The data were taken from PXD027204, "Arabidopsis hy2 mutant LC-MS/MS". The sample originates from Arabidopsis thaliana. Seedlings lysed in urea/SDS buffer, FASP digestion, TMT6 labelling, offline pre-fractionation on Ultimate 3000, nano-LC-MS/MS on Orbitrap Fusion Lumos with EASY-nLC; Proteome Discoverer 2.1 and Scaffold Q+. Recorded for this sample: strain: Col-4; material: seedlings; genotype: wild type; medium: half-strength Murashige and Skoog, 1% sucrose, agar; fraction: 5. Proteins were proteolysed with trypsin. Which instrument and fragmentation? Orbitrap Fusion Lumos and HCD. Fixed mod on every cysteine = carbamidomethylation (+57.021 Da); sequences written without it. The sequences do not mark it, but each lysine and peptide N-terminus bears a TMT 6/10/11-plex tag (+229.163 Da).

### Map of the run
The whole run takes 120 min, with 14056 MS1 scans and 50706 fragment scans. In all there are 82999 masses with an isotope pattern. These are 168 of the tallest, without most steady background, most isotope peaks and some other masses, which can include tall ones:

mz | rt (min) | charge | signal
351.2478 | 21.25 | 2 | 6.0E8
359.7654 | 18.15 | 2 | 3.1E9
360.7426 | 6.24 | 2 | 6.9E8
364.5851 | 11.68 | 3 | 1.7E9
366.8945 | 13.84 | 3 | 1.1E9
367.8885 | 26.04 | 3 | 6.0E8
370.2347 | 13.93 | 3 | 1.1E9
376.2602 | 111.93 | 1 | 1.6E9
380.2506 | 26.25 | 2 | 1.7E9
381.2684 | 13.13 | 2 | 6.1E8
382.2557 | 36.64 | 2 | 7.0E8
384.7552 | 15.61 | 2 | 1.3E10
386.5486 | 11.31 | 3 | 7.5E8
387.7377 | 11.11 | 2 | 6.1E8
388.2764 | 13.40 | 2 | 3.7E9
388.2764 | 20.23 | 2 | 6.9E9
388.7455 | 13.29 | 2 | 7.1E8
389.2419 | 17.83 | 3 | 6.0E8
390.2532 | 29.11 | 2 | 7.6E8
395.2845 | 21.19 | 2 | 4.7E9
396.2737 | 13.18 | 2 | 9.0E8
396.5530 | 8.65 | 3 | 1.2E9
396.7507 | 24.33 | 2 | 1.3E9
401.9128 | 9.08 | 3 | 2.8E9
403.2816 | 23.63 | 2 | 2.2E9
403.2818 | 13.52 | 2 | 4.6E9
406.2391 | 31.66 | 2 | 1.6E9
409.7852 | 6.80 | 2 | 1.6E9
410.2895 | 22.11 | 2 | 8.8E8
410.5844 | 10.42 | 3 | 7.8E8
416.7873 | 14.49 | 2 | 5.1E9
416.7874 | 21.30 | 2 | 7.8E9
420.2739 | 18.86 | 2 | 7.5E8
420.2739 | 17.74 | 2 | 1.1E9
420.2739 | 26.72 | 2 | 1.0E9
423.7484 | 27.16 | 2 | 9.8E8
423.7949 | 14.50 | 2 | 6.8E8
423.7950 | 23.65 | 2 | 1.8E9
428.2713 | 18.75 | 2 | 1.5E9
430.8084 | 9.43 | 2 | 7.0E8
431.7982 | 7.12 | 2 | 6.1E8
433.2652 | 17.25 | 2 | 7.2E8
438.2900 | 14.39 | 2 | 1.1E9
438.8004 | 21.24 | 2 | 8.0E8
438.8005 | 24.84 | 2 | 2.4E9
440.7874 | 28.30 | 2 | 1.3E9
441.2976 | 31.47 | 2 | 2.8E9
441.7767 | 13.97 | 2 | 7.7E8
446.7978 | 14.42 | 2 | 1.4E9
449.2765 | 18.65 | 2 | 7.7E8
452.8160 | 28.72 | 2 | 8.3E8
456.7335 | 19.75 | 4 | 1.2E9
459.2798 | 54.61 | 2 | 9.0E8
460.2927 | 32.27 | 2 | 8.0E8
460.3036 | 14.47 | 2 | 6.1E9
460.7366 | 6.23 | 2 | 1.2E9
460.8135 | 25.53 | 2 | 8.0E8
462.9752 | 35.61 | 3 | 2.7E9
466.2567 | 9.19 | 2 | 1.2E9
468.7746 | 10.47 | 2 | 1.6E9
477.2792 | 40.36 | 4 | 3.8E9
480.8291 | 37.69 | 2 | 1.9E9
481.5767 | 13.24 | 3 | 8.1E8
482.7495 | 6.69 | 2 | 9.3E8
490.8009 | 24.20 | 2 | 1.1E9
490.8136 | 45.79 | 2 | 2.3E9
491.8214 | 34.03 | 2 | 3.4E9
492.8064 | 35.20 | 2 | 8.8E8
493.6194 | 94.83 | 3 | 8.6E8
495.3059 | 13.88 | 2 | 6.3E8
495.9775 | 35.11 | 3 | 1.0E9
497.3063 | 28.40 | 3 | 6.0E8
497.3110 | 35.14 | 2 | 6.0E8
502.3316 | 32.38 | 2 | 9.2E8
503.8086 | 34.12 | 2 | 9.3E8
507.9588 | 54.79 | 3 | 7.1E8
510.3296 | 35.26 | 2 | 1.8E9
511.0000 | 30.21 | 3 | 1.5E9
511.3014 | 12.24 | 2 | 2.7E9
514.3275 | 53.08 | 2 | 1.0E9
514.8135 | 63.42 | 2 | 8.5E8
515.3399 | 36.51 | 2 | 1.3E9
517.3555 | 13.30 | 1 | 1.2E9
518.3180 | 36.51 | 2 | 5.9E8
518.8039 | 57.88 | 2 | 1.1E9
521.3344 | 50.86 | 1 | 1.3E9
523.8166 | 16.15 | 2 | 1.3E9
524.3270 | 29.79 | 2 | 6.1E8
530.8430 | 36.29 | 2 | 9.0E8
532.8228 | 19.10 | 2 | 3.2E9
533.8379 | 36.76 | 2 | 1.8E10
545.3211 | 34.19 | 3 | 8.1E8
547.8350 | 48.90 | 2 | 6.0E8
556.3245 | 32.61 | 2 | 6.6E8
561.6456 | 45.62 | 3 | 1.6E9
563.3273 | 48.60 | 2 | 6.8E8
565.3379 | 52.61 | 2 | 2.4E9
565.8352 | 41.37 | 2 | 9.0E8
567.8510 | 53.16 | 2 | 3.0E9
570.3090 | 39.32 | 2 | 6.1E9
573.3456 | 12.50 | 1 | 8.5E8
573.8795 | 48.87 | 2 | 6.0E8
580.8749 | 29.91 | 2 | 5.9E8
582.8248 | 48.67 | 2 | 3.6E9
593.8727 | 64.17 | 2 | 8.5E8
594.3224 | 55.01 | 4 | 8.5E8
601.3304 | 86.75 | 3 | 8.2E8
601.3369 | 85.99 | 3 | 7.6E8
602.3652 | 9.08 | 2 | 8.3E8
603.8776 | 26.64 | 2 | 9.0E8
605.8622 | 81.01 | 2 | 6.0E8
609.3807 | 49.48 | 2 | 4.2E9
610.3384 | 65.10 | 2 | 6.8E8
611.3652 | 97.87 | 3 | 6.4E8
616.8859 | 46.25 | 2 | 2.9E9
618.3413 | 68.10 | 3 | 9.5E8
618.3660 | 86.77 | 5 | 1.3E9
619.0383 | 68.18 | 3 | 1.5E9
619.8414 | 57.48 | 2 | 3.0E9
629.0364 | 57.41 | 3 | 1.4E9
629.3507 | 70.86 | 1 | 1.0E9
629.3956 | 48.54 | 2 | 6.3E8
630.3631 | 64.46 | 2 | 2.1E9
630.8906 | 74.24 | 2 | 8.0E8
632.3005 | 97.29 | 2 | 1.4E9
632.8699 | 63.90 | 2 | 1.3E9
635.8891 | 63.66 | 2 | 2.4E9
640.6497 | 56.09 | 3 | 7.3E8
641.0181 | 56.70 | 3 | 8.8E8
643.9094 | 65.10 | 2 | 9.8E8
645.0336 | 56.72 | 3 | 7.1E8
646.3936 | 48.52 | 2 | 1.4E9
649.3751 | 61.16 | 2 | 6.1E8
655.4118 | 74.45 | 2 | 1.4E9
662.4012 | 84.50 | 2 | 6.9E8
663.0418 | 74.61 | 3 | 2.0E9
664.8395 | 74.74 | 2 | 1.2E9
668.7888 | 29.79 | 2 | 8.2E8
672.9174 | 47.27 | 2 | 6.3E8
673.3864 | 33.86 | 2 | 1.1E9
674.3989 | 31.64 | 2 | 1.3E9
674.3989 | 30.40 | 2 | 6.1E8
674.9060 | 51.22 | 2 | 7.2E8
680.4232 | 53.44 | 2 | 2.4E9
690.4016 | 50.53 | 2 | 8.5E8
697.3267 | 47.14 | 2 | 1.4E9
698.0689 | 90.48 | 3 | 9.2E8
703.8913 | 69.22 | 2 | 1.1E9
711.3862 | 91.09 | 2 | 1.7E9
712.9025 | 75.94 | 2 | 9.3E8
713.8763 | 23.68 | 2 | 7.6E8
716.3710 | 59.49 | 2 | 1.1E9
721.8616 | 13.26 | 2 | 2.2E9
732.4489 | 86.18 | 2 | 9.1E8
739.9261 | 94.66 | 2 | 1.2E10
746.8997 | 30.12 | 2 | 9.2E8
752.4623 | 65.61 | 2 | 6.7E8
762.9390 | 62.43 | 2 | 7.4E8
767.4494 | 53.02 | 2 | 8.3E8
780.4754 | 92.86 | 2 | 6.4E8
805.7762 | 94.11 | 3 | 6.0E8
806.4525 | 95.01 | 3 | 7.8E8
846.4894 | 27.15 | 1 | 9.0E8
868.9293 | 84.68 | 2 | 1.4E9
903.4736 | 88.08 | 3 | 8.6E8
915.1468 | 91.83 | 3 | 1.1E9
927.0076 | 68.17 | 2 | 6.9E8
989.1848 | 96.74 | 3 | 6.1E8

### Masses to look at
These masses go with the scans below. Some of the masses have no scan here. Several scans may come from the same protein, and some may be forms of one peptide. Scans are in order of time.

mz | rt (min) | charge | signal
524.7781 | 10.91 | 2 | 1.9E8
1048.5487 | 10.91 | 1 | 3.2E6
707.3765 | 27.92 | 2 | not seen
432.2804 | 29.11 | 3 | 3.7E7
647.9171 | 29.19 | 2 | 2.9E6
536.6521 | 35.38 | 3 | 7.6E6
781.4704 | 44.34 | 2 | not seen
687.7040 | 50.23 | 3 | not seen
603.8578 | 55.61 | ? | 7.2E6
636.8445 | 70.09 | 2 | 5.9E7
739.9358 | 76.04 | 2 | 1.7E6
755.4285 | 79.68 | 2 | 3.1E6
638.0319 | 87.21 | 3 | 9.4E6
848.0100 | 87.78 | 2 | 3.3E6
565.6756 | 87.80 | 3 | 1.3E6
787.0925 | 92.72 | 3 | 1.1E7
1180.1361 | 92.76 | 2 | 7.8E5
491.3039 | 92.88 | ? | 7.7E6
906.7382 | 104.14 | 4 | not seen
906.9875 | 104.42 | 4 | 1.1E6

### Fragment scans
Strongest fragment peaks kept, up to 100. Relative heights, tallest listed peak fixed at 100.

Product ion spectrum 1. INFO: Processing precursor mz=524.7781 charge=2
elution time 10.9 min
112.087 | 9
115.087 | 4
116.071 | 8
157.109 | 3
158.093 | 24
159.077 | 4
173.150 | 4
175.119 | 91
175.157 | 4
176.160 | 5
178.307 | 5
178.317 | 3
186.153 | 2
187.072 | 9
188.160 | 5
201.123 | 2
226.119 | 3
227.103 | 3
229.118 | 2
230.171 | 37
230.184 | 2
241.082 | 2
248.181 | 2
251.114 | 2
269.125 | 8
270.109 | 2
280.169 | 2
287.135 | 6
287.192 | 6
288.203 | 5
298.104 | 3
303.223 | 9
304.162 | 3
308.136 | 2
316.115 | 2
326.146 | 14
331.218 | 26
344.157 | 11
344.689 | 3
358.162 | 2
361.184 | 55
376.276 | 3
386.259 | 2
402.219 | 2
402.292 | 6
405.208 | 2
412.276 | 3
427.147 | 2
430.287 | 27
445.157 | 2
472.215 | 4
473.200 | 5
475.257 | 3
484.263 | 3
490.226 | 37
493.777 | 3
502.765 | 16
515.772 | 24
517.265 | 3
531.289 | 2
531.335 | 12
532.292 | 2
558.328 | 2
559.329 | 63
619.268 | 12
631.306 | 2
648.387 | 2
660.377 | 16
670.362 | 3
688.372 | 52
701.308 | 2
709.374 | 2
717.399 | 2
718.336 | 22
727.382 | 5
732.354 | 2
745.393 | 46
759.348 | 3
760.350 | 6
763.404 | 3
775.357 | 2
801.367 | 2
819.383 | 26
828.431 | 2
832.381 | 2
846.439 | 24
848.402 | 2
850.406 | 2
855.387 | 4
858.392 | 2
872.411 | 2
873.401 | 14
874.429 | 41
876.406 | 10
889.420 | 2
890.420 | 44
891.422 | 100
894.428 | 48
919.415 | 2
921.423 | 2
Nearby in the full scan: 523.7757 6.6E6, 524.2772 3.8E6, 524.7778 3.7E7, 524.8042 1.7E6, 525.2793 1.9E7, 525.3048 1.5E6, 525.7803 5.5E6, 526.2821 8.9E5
Proposed sequence: TVEEGER, confident, 99%
Assigned peaks: R-NH3 immonium at 112.087; y1-H2O at 157.109; y1-NH3 at 158.093; internal EG-CO at 159.077; y1 at 175.119; internal EG at 187.072; internal VE-CO at 201.123; internal VE at 229.118; whole tag at 230.171; y2-NH3 at 287.135; internal EEG-H2O at 298.104; a1 at 303.223; y2 at 304.162; internal EEG at 316.115; b1 at 331.218; y3-NH3 at 344.157; internal VEE at 358.162; y3 at 361.184; a2 at 402.292; b2-H2O at 412.276; b2 at 430.287; internal EEGE at 445.157; y4-H2O at 472.215; y4-NH3 at 473.200; y4 at 490.226; p-H2O++ at 515.772; a3 at 531.335; b3 at 559.329; y5 at 619.268; a4 at 660.377; b4-H2O at 670.362; b4 at 688.372; y6-NH3 at 701.308; a5 at 717.399; y6 at 718.336; b5-H2O at 727.382; b5 at 745.393; a6 at 846.439; b6 at 874.429

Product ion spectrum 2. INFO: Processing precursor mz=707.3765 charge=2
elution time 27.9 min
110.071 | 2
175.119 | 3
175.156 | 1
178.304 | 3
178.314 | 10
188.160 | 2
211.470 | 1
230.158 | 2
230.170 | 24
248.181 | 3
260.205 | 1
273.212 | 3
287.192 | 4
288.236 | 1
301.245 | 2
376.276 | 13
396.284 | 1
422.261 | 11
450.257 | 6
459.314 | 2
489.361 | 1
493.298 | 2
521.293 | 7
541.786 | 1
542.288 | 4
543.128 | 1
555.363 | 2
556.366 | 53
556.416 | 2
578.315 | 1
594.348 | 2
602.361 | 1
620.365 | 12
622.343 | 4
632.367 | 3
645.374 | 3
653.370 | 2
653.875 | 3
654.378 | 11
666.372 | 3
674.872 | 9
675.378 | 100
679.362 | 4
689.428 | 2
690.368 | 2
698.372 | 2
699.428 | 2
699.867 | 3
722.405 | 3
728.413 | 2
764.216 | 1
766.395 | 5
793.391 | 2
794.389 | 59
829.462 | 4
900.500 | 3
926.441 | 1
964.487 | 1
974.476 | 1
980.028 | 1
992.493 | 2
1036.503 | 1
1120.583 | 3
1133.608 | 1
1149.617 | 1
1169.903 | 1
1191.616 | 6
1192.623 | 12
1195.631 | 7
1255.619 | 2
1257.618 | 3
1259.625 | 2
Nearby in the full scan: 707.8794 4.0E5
Proposed sequence: GYATGDPM(ox)K, confident, 99%
Assigned peaks: whole tag at 230.170; b1 at 287.192; y1 at 376.276; a2 at 422.261; b2 at 450.257; y2-CH4SO at 459.314; a3 at 493.298; b3 at 521.293; y3-CH4SO at 556.366; a4 at 594.348; y3 at 620.365; b4 at 622.343; p-CH4SO++ at 675.378; b5 at 679.362; p-H2O++ at 698.372; y5-CH4SO at 728.413; a6 at 766.395; b6 at 794.389; y6-CH4SO at 829.462; y7-CH4SO at 900.500; b8-CH4SO at 974.476

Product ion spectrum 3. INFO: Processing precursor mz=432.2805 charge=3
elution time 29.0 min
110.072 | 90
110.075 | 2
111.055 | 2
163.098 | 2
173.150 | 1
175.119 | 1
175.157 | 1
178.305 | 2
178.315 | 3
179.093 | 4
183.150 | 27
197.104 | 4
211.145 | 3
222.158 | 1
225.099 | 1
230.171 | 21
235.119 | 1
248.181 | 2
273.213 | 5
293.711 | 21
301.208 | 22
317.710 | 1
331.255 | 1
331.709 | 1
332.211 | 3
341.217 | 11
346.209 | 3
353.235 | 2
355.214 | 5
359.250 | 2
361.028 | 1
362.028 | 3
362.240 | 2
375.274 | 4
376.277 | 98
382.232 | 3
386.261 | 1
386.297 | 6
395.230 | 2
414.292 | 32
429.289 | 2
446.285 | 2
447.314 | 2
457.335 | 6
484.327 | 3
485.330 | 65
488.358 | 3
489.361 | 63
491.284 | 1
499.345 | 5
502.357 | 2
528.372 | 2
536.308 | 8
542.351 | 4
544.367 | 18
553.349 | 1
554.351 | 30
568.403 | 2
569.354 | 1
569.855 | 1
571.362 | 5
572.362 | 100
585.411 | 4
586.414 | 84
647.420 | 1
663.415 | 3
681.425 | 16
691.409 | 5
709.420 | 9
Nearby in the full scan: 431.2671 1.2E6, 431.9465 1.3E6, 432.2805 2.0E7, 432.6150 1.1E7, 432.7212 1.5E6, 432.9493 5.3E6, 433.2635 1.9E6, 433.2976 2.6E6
Proposed sequence: ALASHPIK, confident, 99%
Assigned peaks: H immonium at 110.072; internal PI-CO at 183.150; internal SH-CO at 197.104; internal PI at 211.145; internal SH at 225.099; whole tag at 230.171; internal HP at 235.119; a1 at 273.213; y3++ at 293.711; b1 at 301.208; y7+++ at 332.211; b5-H2O++ at 346.209; b5++ at 355.214; y1-NH3 at 359.250; y4++ at 362.240; y1 at 376.277; a2 at 386.297; b2 at 414.292; a3 at 457.335; b3 at 485.330; y2 at 489.361; a4 at 544.367; b4-H2O at 554.351; y3-H2O at 568.403; b4 at 572.362; y3 at 586.414; a5 at 681.425; b5-H2O at 691.409; b5 at 709.420

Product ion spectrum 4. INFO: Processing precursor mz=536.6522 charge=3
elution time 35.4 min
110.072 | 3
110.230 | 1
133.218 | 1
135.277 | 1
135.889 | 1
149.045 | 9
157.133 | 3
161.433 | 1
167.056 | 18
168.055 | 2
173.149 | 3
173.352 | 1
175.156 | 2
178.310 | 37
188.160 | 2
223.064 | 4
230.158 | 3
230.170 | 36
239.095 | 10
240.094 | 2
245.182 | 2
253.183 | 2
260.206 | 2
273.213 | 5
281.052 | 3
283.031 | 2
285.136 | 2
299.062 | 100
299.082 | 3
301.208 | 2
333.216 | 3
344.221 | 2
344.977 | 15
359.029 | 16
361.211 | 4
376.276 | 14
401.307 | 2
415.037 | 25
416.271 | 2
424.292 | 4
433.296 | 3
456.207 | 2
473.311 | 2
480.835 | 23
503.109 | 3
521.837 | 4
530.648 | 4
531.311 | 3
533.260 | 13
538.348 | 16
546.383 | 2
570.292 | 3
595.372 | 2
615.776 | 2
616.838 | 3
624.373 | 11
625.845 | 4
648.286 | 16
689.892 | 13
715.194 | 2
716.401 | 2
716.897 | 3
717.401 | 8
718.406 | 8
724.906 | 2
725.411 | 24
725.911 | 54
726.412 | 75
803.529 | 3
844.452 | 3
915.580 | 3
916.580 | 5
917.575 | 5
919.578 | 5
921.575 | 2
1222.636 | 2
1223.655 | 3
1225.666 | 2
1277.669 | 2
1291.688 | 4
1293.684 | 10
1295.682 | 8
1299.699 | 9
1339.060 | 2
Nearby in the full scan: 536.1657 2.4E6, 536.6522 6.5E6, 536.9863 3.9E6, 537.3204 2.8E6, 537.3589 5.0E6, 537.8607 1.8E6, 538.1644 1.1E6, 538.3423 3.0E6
Proposed sequence: MGDDINKK, leaning, 70%
Assigned peaks: whole tag at 230.170; a1 at 333.216; b1 at 361.211; y1 at 376.276; y3++ at 424.292; y4++ at 480.835; p-H2O+++ at 530.648; b3 at 533.260; y5++ at 538.348; b7++ at 616.838; y7++ at 624.373; b4 at 648.286

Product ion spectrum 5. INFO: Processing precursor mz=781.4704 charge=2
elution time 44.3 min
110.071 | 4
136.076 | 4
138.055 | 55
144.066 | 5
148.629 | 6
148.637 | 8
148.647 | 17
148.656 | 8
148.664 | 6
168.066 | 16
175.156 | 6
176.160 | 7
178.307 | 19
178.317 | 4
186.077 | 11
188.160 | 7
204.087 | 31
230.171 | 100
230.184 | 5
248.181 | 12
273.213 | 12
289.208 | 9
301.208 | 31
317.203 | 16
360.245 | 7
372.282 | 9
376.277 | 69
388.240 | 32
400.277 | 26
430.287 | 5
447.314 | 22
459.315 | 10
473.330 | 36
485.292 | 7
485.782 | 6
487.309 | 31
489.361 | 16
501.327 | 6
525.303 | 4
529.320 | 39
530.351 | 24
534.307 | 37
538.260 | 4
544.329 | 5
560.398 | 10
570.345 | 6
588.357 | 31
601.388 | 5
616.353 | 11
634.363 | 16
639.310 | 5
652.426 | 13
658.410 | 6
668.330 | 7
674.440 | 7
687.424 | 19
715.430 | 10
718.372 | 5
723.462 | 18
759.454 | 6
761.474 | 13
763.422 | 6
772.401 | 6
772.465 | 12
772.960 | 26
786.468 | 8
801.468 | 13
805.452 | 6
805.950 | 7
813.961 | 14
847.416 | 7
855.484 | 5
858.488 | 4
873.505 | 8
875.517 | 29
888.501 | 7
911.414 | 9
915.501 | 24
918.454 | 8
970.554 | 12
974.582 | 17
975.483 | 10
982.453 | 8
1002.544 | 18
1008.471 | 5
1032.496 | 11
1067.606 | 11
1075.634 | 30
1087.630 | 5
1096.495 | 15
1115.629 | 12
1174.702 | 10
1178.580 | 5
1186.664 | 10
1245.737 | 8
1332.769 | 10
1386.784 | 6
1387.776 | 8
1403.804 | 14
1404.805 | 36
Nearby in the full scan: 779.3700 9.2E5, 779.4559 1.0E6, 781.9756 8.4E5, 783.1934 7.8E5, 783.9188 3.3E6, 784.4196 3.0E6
Proposed sequence: SAVTVNSNLAK, confident, 99%
Assigned peaks: whole tag at 230.171; a1 at 289.208; b1 at 317.203; a2 at 360.245; y1 at 376.277; b2 at 388.240; y2-NH3 at 430.287; y2 at 447.314; a3 at 459.315; b3 at 487.309; y8-H2O++ at 529.320; y3 at 560.398; b4-H2O at 570.345; b4 at 588.357; y4 at 674.440; b5 at 687.424; y5 at 761.474; p-H2O++ at 772.465; p-NH3++ at 772.960; b6 at 801.468; y6-NH3 at 858.488; y6 at 875.517; b7 at 888.501; y7 at 974.582; b8 at 1002.544; y8 at 1075.634; a9 at 1087.630; b9 at 1115.629; y9 at 1174.702; b10 at 1186.664; y10 at 1245.737

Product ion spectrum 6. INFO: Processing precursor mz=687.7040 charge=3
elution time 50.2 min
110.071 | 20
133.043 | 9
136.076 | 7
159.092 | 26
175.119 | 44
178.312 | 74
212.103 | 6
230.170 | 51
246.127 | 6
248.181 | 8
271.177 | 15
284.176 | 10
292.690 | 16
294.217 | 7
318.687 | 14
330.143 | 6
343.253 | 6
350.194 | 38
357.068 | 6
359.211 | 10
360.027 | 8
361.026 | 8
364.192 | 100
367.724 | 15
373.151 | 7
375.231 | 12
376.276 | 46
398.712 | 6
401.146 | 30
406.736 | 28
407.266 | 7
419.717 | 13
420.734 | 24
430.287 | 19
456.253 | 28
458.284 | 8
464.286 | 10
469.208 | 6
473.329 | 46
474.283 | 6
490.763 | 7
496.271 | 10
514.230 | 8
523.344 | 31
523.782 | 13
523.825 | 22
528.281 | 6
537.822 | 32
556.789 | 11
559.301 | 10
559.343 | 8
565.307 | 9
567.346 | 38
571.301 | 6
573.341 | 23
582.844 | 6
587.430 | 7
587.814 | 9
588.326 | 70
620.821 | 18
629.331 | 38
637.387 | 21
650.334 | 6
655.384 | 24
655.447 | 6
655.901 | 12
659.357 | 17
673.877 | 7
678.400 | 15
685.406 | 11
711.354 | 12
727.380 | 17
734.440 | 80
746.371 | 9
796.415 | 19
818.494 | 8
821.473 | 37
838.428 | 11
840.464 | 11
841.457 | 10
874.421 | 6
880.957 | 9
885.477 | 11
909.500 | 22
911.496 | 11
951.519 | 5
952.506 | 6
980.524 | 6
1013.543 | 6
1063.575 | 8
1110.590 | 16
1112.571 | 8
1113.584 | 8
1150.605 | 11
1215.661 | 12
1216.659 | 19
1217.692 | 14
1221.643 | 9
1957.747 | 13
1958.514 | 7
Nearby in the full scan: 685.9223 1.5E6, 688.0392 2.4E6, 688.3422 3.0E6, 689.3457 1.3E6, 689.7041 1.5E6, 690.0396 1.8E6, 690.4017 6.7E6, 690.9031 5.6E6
Proposed sequence: EHVENLPQASPEVGGLR, fairly confident, 90%
Assigned peaks: H immonium at 110.071; y1 at 175.119; whole tag at 230.170; y2-NH3 at 271.177; b1 at 359.211; b5++ at 419.717; b2 at 496.271; a3 at 567.346; b5 at 838.428; y9 at 885.477; b6 at 951.519; y10 at 1013.543; y11 at 1110.590

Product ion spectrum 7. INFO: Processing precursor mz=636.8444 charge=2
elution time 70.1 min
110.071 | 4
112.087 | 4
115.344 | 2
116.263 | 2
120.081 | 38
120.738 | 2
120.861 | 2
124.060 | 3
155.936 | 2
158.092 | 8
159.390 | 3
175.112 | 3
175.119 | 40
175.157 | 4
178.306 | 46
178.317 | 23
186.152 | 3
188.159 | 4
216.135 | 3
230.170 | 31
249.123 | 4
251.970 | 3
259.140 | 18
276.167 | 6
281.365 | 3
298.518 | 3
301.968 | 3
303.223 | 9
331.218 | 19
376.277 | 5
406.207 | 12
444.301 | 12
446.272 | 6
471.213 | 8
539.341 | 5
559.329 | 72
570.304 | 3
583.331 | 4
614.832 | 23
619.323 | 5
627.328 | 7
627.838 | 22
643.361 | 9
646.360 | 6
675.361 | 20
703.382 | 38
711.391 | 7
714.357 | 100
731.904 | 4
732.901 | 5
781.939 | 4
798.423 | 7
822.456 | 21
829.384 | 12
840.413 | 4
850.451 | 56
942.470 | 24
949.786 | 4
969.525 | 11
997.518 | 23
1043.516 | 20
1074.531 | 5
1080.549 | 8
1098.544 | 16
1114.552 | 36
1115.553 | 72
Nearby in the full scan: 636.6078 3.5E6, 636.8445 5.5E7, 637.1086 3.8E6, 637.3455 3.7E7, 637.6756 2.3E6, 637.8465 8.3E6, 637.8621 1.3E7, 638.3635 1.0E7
Proposed sequence: TLDSGFFTR, confident, 99%
Assigned peaks: R-NH3 immonium at 112.087; F immonium at 120.081; y1-NH3 at 158.092; y1 at 175.119; whole tag at 230.170; internal FT at 249.123; y2-NH3 at 259.140; y2 at 276.167; a1 at 303.223; b1 at 331.218; y3-NH3 at 406.207; b2 at 444.301; b3 at 559.329; y4 at 570.304; y5 at 627.328; p-H2O++ at 627.838; b4 at 646.360; b5 at 703.382; y6 at 714.357; a6 at 822.456; y7 at 829.384; b6 at 850.451; y8 at 942.470; a7 at 969.525; b7 at 997.518; b8-H2O at 1080.549

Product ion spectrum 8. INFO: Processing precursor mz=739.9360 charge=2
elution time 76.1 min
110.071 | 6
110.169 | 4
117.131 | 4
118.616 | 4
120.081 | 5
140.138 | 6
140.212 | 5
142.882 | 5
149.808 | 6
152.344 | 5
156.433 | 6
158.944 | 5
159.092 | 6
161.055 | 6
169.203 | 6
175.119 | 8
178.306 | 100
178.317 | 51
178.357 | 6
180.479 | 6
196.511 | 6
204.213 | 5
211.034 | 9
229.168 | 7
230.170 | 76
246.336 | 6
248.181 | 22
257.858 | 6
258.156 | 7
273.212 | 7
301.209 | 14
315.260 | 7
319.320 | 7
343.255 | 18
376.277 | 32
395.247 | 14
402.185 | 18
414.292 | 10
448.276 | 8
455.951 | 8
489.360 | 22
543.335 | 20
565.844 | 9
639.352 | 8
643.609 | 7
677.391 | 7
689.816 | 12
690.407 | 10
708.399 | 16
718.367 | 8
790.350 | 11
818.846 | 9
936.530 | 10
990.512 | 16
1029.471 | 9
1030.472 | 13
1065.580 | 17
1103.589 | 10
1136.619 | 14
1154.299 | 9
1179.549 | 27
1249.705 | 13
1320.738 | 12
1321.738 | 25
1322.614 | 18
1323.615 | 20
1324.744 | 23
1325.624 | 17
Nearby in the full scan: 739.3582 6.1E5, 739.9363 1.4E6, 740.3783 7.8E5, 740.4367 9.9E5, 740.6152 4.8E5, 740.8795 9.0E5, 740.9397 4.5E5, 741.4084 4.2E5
Proposed sequence: LAEGFNELK, fairly confident, 95%
Assigned peaks: F immonium at 120.081; whole tag at 230.170; a1 at 315.260; b1 at 343.255; y1 at 376.277; b2 at 414.292; y2 at 489.360; b3 at 543.335; y6 at 936.530; b7 at 990.512; y7 at 1065.580; b8 at 1103.589; y8 at 1136.619

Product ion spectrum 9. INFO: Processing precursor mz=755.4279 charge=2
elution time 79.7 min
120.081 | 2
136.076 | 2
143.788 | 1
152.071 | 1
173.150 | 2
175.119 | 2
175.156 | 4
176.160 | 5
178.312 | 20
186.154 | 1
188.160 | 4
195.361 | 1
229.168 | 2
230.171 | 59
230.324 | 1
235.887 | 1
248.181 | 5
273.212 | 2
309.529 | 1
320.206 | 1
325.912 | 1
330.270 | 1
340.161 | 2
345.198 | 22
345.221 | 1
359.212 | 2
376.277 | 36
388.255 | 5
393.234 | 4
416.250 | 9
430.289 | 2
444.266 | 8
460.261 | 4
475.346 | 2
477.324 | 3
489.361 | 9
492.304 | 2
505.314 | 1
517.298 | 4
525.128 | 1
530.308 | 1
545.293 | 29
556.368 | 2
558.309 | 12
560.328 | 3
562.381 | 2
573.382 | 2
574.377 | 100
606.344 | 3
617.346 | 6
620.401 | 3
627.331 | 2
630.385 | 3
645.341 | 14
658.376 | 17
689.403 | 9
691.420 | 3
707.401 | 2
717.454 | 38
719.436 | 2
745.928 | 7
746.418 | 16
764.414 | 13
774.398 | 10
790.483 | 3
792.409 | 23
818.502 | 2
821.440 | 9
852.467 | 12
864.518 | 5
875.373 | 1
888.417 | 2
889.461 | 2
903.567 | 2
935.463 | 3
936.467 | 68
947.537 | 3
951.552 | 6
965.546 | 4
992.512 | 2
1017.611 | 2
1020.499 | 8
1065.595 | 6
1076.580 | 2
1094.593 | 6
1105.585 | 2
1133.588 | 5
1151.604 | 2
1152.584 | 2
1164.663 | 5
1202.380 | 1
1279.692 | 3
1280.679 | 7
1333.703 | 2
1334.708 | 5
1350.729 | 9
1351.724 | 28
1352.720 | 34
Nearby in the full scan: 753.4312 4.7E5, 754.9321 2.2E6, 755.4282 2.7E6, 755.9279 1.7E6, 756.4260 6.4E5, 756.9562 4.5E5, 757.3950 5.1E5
Proposed sequence: WEIYDPTK, fairly confident, 90%
Assigned peaks: Y immonium at 136.076; whole tag at 230.171; y1 at 376.277; a1 at 388.255; b1 at 416.250; y2 at 477.324; a2 at 517.298; b2 at 545.293; y3-H2O at 556.368; y3 at 574.377; a3 at 630.385; b3 at 658.376; y4 at 689.403; p-H2O++ at 746.418; b4 at 821.440; y5 at 852.467; b5 at 936.467; y6-H2O at 947.537; y6 at 965.546; y7-H2O at 1076.580; y7 at 1094.593
Likely co-fragmented peptide: DVNSFPMLK, 2+, precursor 754.93. Ions: b2 at 444.266; y2 at 489.361; b3 at 558.309; y3 at 620.401; b4 at 645.341; y4 at 717.454; b5 at 792.409; y5 at 864.518; b6 at 889.461; y6 at 951.552; b7 at 1020.499; y7 at 1065.595; b8 at 1133.588; y8 at 1164.663

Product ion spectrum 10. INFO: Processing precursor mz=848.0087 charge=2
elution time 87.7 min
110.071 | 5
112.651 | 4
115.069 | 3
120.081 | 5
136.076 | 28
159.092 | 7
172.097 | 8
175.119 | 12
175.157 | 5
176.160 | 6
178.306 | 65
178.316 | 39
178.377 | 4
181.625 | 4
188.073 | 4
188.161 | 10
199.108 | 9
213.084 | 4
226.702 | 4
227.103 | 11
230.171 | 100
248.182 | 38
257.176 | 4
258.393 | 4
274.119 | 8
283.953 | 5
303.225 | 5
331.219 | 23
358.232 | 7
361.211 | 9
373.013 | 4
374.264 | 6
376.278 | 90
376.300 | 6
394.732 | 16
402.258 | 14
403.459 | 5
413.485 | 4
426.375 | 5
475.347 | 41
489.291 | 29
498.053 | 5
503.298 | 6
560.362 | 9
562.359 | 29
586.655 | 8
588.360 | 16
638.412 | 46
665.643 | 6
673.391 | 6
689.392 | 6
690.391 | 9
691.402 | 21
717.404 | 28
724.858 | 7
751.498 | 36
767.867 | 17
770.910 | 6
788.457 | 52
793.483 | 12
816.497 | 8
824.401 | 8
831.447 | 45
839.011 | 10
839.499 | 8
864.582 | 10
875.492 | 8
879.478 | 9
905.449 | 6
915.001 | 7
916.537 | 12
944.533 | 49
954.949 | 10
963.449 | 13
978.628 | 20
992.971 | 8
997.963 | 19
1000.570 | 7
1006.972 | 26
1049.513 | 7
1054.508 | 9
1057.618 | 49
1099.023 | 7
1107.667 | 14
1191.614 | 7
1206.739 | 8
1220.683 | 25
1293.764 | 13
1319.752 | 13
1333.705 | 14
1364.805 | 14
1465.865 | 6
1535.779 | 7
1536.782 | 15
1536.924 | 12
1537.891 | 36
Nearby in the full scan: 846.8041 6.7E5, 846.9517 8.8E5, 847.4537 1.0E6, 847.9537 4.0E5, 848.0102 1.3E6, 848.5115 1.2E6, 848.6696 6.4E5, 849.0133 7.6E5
Proposed sequence: TASVENLLYVK, confident, 99%
Assigned peaks: Y immonium at 136.076; whole tag at 230.171; a1 at 303.225; b1 at 331.219; a2 at 374.264; y1 at 376.278; b2 at 402.258; y2 at 475.347; b3 at 489.291; a4 at 560.362; b4 at 588.360; y3 at 638.412; b5 at 717.404; y4 at 751.498; b6 at 831.447; p-H2O++ at 839.011; p-NH3++ at 839.499; y5 at 864.582; a7 at 916.537; b7 at 944.533; y6 at 978.628; b8 at 1057.618; y7 at 1107.667; y8 at 1206.739; b9 at 1220.683; y9 at 1293.764; b10 at 1319.752; y10 at 1364.805

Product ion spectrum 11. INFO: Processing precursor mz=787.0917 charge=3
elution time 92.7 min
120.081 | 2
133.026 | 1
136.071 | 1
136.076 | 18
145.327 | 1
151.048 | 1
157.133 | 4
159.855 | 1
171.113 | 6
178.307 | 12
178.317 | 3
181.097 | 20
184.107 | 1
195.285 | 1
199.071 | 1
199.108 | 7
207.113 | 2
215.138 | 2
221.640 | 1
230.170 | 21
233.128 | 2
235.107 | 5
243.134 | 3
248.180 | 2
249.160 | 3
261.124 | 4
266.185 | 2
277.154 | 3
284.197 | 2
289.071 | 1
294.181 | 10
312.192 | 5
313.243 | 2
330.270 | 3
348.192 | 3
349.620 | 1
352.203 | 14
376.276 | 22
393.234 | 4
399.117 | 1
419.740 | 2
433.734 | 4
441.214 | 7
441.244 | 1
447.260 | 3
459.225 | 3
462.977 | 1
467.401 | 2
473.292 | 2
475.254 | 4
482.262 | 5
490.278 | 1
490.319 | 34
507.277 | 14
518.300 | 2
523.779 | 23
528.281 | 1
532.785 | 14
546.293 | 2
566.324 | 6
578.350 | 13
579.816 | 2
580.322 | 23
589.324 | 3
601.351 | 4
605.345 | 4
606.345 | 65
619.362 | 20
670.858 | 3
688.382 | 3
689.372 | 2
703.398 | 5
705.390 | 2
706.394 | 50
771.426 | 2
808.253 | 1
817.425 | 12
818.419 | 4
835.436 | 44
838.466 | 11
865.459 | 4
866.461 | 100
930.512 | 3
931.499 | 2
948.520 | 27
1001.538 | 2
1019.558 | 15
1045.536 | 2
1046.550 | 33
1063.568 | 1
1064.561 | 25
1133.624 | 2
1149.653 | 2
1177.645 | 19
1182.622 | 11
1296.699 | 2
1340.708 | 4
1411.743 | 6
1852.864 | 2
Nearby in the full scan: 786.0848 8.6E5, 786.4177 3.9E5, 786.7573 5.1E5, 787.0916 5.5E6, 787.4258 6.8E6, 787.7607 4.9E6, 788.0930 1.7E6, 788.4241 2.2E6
Proposed sequence: YNVPYPTLYAIESENK, confident, 99%
Assigned peaks: Y immonium at 136.076; internal PT-CO at 171.113; internal PT-H2O at 181.097; internal PT at 199.108; internal YA-CO at 207.113; internal TL at 215.138; whole tag at 230.170; internal PY-CO at 233.128; internal YA at 235.107; internal IE at 243.134; internal LY-CO at 249.160; internal PY at 261.124; internal LY at 277.154; internal PTL-H2O at 294.181; internal PTL at 312.192; internal LYA at 348.192; y1 at 376.276; b1 at 393.234; internal PYPT at 459.225; y2-NH3 at 473.292; internal YPTL at 475.254; y2 at 490.319; b2 at 507.277; internal PTLYA at 546.293; a3 at 578.350; b3-NH3 at 589.324; y3-H2O at 601.351; b3 at 606.345; y3 at 619.362; y4-H2O at 688.382; y4-NH3 at 689.372; b4 at 703.398; y4 at 706.394; y5-H2O at 817.425; y5 at 835.436; a5 at 838.466; b5 at 866.461; y6-H2O at 930.512; y6-NH3 at 931.499; y6 at 948.520; y7-H2O at 1001.538; y7 at 1019.558; b7-H2O at 1046.550; b7 at 1064.561; a8 at 1149.653; b8 at 1177.645; y8 at 1182.622; b9 at 1340.708; b10 at 1411.743

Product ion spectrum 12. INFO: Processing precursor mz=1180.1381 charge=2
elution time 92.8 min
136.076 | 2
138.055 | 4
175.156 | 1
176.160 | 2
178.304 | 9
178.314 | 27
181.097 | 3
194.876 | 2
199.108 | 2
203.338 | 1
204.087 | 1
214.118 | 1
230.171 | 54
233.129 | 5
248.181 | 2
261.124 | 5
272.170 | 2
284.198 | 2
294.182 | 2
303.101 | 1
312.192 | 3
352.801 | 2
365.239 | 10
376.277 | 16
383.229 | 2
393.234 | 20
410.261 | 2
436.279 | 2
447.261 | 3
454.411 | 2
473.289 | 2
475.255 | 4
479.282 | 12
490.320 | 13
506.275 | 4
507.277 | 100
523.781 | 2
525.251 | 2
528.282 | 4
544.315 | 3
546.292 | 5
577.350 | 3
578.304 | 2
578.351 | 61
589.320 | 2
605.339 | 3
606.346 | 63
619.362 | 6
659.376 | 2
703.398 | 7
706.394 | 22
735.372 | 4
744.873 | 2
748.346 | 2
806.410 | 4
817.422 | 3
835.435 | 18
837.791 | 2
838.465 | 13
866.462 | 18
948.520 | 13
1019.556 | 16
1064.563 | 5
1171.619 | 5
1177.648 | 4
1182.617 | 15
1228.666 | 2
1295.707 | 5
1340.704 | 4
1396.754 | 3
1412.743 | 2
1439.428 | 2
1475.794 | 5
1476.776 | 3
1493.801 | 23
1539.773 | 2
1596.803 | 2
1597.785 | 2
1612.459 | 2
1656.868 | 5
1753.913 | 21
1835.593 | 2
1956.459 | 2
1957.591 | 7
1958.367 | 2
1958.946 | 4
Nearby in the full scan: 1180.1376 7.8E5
The same neutral mass as scan 11, in a different charge state and at about the same time. Recurring here: scan 11's y1, y2, y3, y4, y5, y6, y7 and y8.
Proposed sequence: YNVPYPTLYAIESENK, confident, 99%
Assigned peaks: Y immonium at 136.076; internal PT-H2O at 181.097; internal PT at 199.108; internal NV at 214.118; whole tag at 230.171; internal PY-CO at 233.129; internal PY at 261.124; internal PTL-H2O at 294.182; internal PTL at 312.192; a1 at 365.239; y1 at 376.277; b1 at 393.234; y2-NH3 at 473.289; internal YPTL at 475.255; a2 at 479.282; y2 at 490.320; b2 at 507.277; internal PTLYA at 546.292; a3 at 578.351; b3-NH3 at 589.320; b3 at 606.346; y3 at 619.362; internal PTLYAI at 659.376; b4 at 703.398; y4 at 706.394; internal PYPTLY at 735.372; y5-H2O at 817.422; y5 at 835.435; a5 at 838.465; b5 at 866.462; y6 at 948.520; y7 at 1019.556; b7 at 1064.563; p-NH3++ at 1171.619; b8 at 1177.648; y8 at 1182.617; y9 at 1295.707; b9 at 1340.704; y10 at 1396.754; y11-H2O at 1475.794; y11-NH3 at 1476.776; y11 at 1493.801; y12 at 1656.868; y13 at 1753.913

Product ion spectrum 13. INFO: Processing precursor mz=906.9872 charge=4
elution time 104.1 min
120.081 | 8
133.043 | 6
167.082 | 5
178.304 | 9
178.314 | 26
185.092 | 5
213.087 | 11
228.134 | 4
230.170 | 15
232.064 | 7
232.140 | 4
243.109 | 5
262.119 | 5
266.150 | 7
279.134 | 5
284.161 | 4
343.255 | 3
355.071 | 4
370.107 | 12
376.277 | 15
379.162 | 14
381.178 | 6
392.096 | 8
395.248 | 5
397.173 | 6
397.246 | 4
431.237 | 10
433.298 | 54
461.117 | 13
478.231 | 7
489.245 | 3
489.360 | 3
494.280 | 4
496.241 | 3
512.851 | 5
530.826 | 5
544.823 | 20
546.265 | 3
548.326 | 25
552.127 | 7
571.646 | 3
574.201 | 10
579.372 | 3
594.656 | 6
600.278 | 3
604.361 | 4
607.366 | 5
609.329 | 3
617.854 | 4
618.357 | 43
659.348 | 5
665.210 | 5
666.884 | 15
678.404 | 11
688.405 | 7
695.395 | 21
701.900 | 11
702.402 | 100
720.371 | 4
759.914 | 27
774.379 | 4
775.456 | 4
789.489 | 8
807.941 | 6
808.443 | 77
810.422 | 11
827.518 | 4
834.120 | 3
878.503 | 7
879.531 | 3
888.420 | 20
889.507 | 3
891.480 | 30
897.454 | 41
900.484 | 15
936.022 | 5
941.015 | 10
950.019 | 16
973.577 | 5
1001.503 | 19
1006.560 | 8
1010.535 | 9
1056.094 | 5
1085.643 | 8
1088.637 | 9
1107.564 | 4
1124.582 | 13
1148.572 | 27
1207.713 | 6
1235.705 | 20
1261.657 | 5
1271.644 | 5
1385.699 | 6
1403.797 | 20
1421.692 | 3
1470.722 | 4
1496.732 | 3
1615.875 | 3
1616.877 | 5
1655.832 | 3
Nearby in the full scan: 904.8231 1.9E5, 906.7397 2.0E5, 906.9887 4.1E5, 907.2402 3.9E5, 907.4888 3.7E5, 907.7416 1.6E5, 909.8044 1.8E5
Proposed sequence: KSDLGEFPAPDPSVLVQNFNISDFN(deam)GK as its M+1 isotope, fairly confident, 90%
Assigned peaks: F immonium at 120.081; internal PS-H2O at 167.082; internal PS at 185.092; internal PD at 213.087; internal VQ at 228.134; whole tag at 230.170; internal QN at 243.109; internal NF at 262.119; y3-NH3++ at 266.150; internal PSV at 284.161; y1 at 376.277; internal PAPD at 381.178; b3++ at 395.248; internal PDPS at 397.173; internal PSVL at 397.246; y2 at 433.298; internal PAPDP at 478.231; internal VQNF at 489.245; internal PDPSV at 496.241; b6++ at 544.823; y3 at 548.326; internal PDPSVL at 609.329; b7++ at 618.357; b8++ at 666.884; y4 at 695.395; b9++ at 702.402; b3 at 789.489; b11++ at 808.443; y5 at 810.422; b13-H2O++ at 891.480; y6 at 897.454; b13++ at 900.484; b14-H2O++ at 941.015; b14++ at 950.019; b15++ at 1006.560; y7 at 1010.535; b16++ at 1056.094; b6 at 1088.637; y8-NH3 at 1107.564; y8 at 1124.582; a7 at 1207.713; b7 at 1235.705; y9 at 1271.644; y10 at 1385.699; b9 at 1403.797; y11-NH3 at 1496.732; b11 at 1615.875; b11 isotope at 1616.877

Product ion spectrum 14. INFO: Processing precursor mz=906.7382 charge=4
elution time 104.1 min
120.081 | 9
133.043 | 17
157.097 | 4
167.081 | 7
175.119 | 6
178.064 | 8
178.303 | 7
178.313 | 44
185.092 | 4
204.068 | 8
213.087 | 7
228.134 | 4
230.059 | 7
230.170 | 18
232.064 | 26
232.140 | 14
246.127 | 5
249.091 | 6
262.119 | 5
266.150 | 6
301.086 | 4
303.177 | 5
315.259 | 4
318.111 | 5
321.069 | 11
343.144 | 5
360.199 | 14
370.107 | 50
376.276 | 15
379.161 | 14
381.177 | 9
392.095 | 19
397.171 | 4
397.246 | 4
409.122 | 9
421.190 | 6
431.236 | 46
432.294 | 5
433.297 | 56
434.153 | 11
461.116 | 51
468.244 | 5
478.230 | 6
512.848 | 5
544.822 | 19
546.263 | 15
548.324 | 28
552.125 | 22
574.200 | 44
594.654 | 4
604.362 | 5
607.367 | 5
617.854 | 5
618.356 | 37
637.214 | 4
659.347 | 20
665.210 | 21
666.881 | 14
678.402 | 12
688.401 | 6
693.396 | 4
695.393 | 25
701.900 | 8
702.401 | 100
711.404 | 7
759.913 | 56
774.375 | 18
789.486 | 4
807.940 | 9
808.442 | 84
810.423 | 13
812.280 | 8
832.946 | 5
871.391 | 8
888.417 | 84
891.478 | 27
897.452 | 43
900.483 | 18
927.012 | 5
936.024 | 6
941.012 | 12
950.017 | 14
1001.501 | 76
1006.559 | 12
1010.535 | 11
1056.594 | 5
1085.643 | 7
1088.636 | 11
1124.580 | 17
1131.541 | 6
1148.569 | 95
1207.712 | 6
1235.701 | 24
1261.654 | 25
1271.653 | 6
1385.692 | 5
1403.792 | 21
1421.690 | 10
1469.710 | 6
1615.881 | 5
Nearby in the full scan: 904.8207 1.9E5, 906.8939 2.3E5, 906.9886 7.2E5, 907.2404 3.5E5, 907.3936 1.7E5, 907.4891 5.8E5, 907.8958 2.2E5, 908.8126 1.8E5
Proposed sequence: KSDLGEFPAPDPSVLVQNFNISDFN(deam)GK, confident, 99%
Assigned peaks: F immonium at 120.081; whole tag at 230.170; y3-NH3++ at 266.150; y1 at 376.276; internal PAPD at 381.177; internal PDPS at 397.171; internal PSVL at 397.246; y2 at 433.297; internal PAPDP at 478.230; b6++ at 544.822; y3 at 548.324; b7++ at 618.356; b8++ at 666.881; b9-H2O++ at 693.396; y4 at 695.393; b9++ at 702.401; b3 at 789.486; b11++ at 808.442; y5 at 810.423; b13-H2O++ at 891.478; y6 at 897.452; b13++ at 900.483; b14-H2O++ at 941.012; b14++ at 950.017; b15++ at 1006.559; y7 at 1010.535; b6 at 1088.636; y8 at 1124.580; a7 at 1207.712; b7 at 1235.701; y9 at 1271.653; y10 at 1385.692; b9 at 1403.792; b11 at 1615.881

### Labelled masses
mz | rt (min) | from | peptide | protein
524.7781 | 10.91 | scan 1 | TVEEGER | VDE1
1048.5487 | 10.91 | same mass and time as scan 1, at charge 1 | TVEEGER | VDE1
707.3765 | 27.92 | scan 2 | GYATGDPM(ox)K | Glutathione S-transferase 3, mitochondrial (F4IBL0)
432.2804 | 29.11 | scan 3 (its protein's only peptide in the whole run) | ALASHPIK | At3g02770 (or a close relative) (rests on one peptide)
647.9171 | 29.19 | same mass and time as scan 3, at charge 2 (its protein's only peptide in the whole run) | ALASHPIK | At3g02770 (or a close relative) (rests on one peptide)
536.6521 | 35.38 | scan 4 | MGDDINKK (uncertain) | HEMA1, if the peptide is right
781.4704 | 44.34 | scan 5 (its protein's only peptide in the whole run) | SAVTVNSNLAK | SRL1 (rests on one peptide)
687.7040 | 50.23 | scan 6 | EHVENLPQASPEVGGLR | HEMA1
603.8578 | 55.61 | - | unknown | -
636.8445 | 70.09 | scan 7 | TLDSGFFTR | VDE1
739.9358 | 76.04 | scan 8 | LAEGFNELK | VDE1
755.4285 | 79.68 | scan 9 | WEIYDPTK | XCT
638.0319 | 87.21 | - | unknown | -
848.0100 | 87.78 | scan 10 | TASVENLLYVK | XCT
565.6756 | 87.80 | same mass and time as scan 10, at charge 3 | TASVENLLYVK | XCT
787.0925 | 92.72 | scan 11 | YNVPYPTLYAIESENK | Glutathione S-transferase 3, mitochondrial (F4IBL0)
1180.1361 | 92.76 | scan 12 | YNVPYPTLYAIESENK | Glutathione S-transferase 3, mitochondrial (F4IBL0)
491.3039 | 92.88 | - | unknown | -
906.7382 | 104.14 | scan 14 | KSDLGEFPAPDPSVLVQNFNISDFN(deam)GK | VDE1
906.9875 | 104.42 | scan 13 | KSDLGEFPAPDPSVLVQNFNISDFN(deam)GK as its M+1 isotope | VDE1

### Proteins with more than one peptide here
- Scans 1, 7, 8, 13 and 14: 4 peptides of Violaxanthin de-epoxidase, chloroplastic (VDE1, Q39249). These scans cover residues 189-215, 254-262, 375-381 and 412-420 of its 462 residues.
- Scans 2, 11 and 12: 2 peptides of Glutathione S-transferase 3, mitochondrial (At1g65820, F4IBL0). These scans cover residues 40-55 and 109-117 of its 194 residues.
- Scans 9 and 10: 2 peptides of Protein XAP5 CIRCADIAN TIMEKEEPER (XCT, Q8H110). These scans cover residues 239-249 and 320-327 of its 337 residues.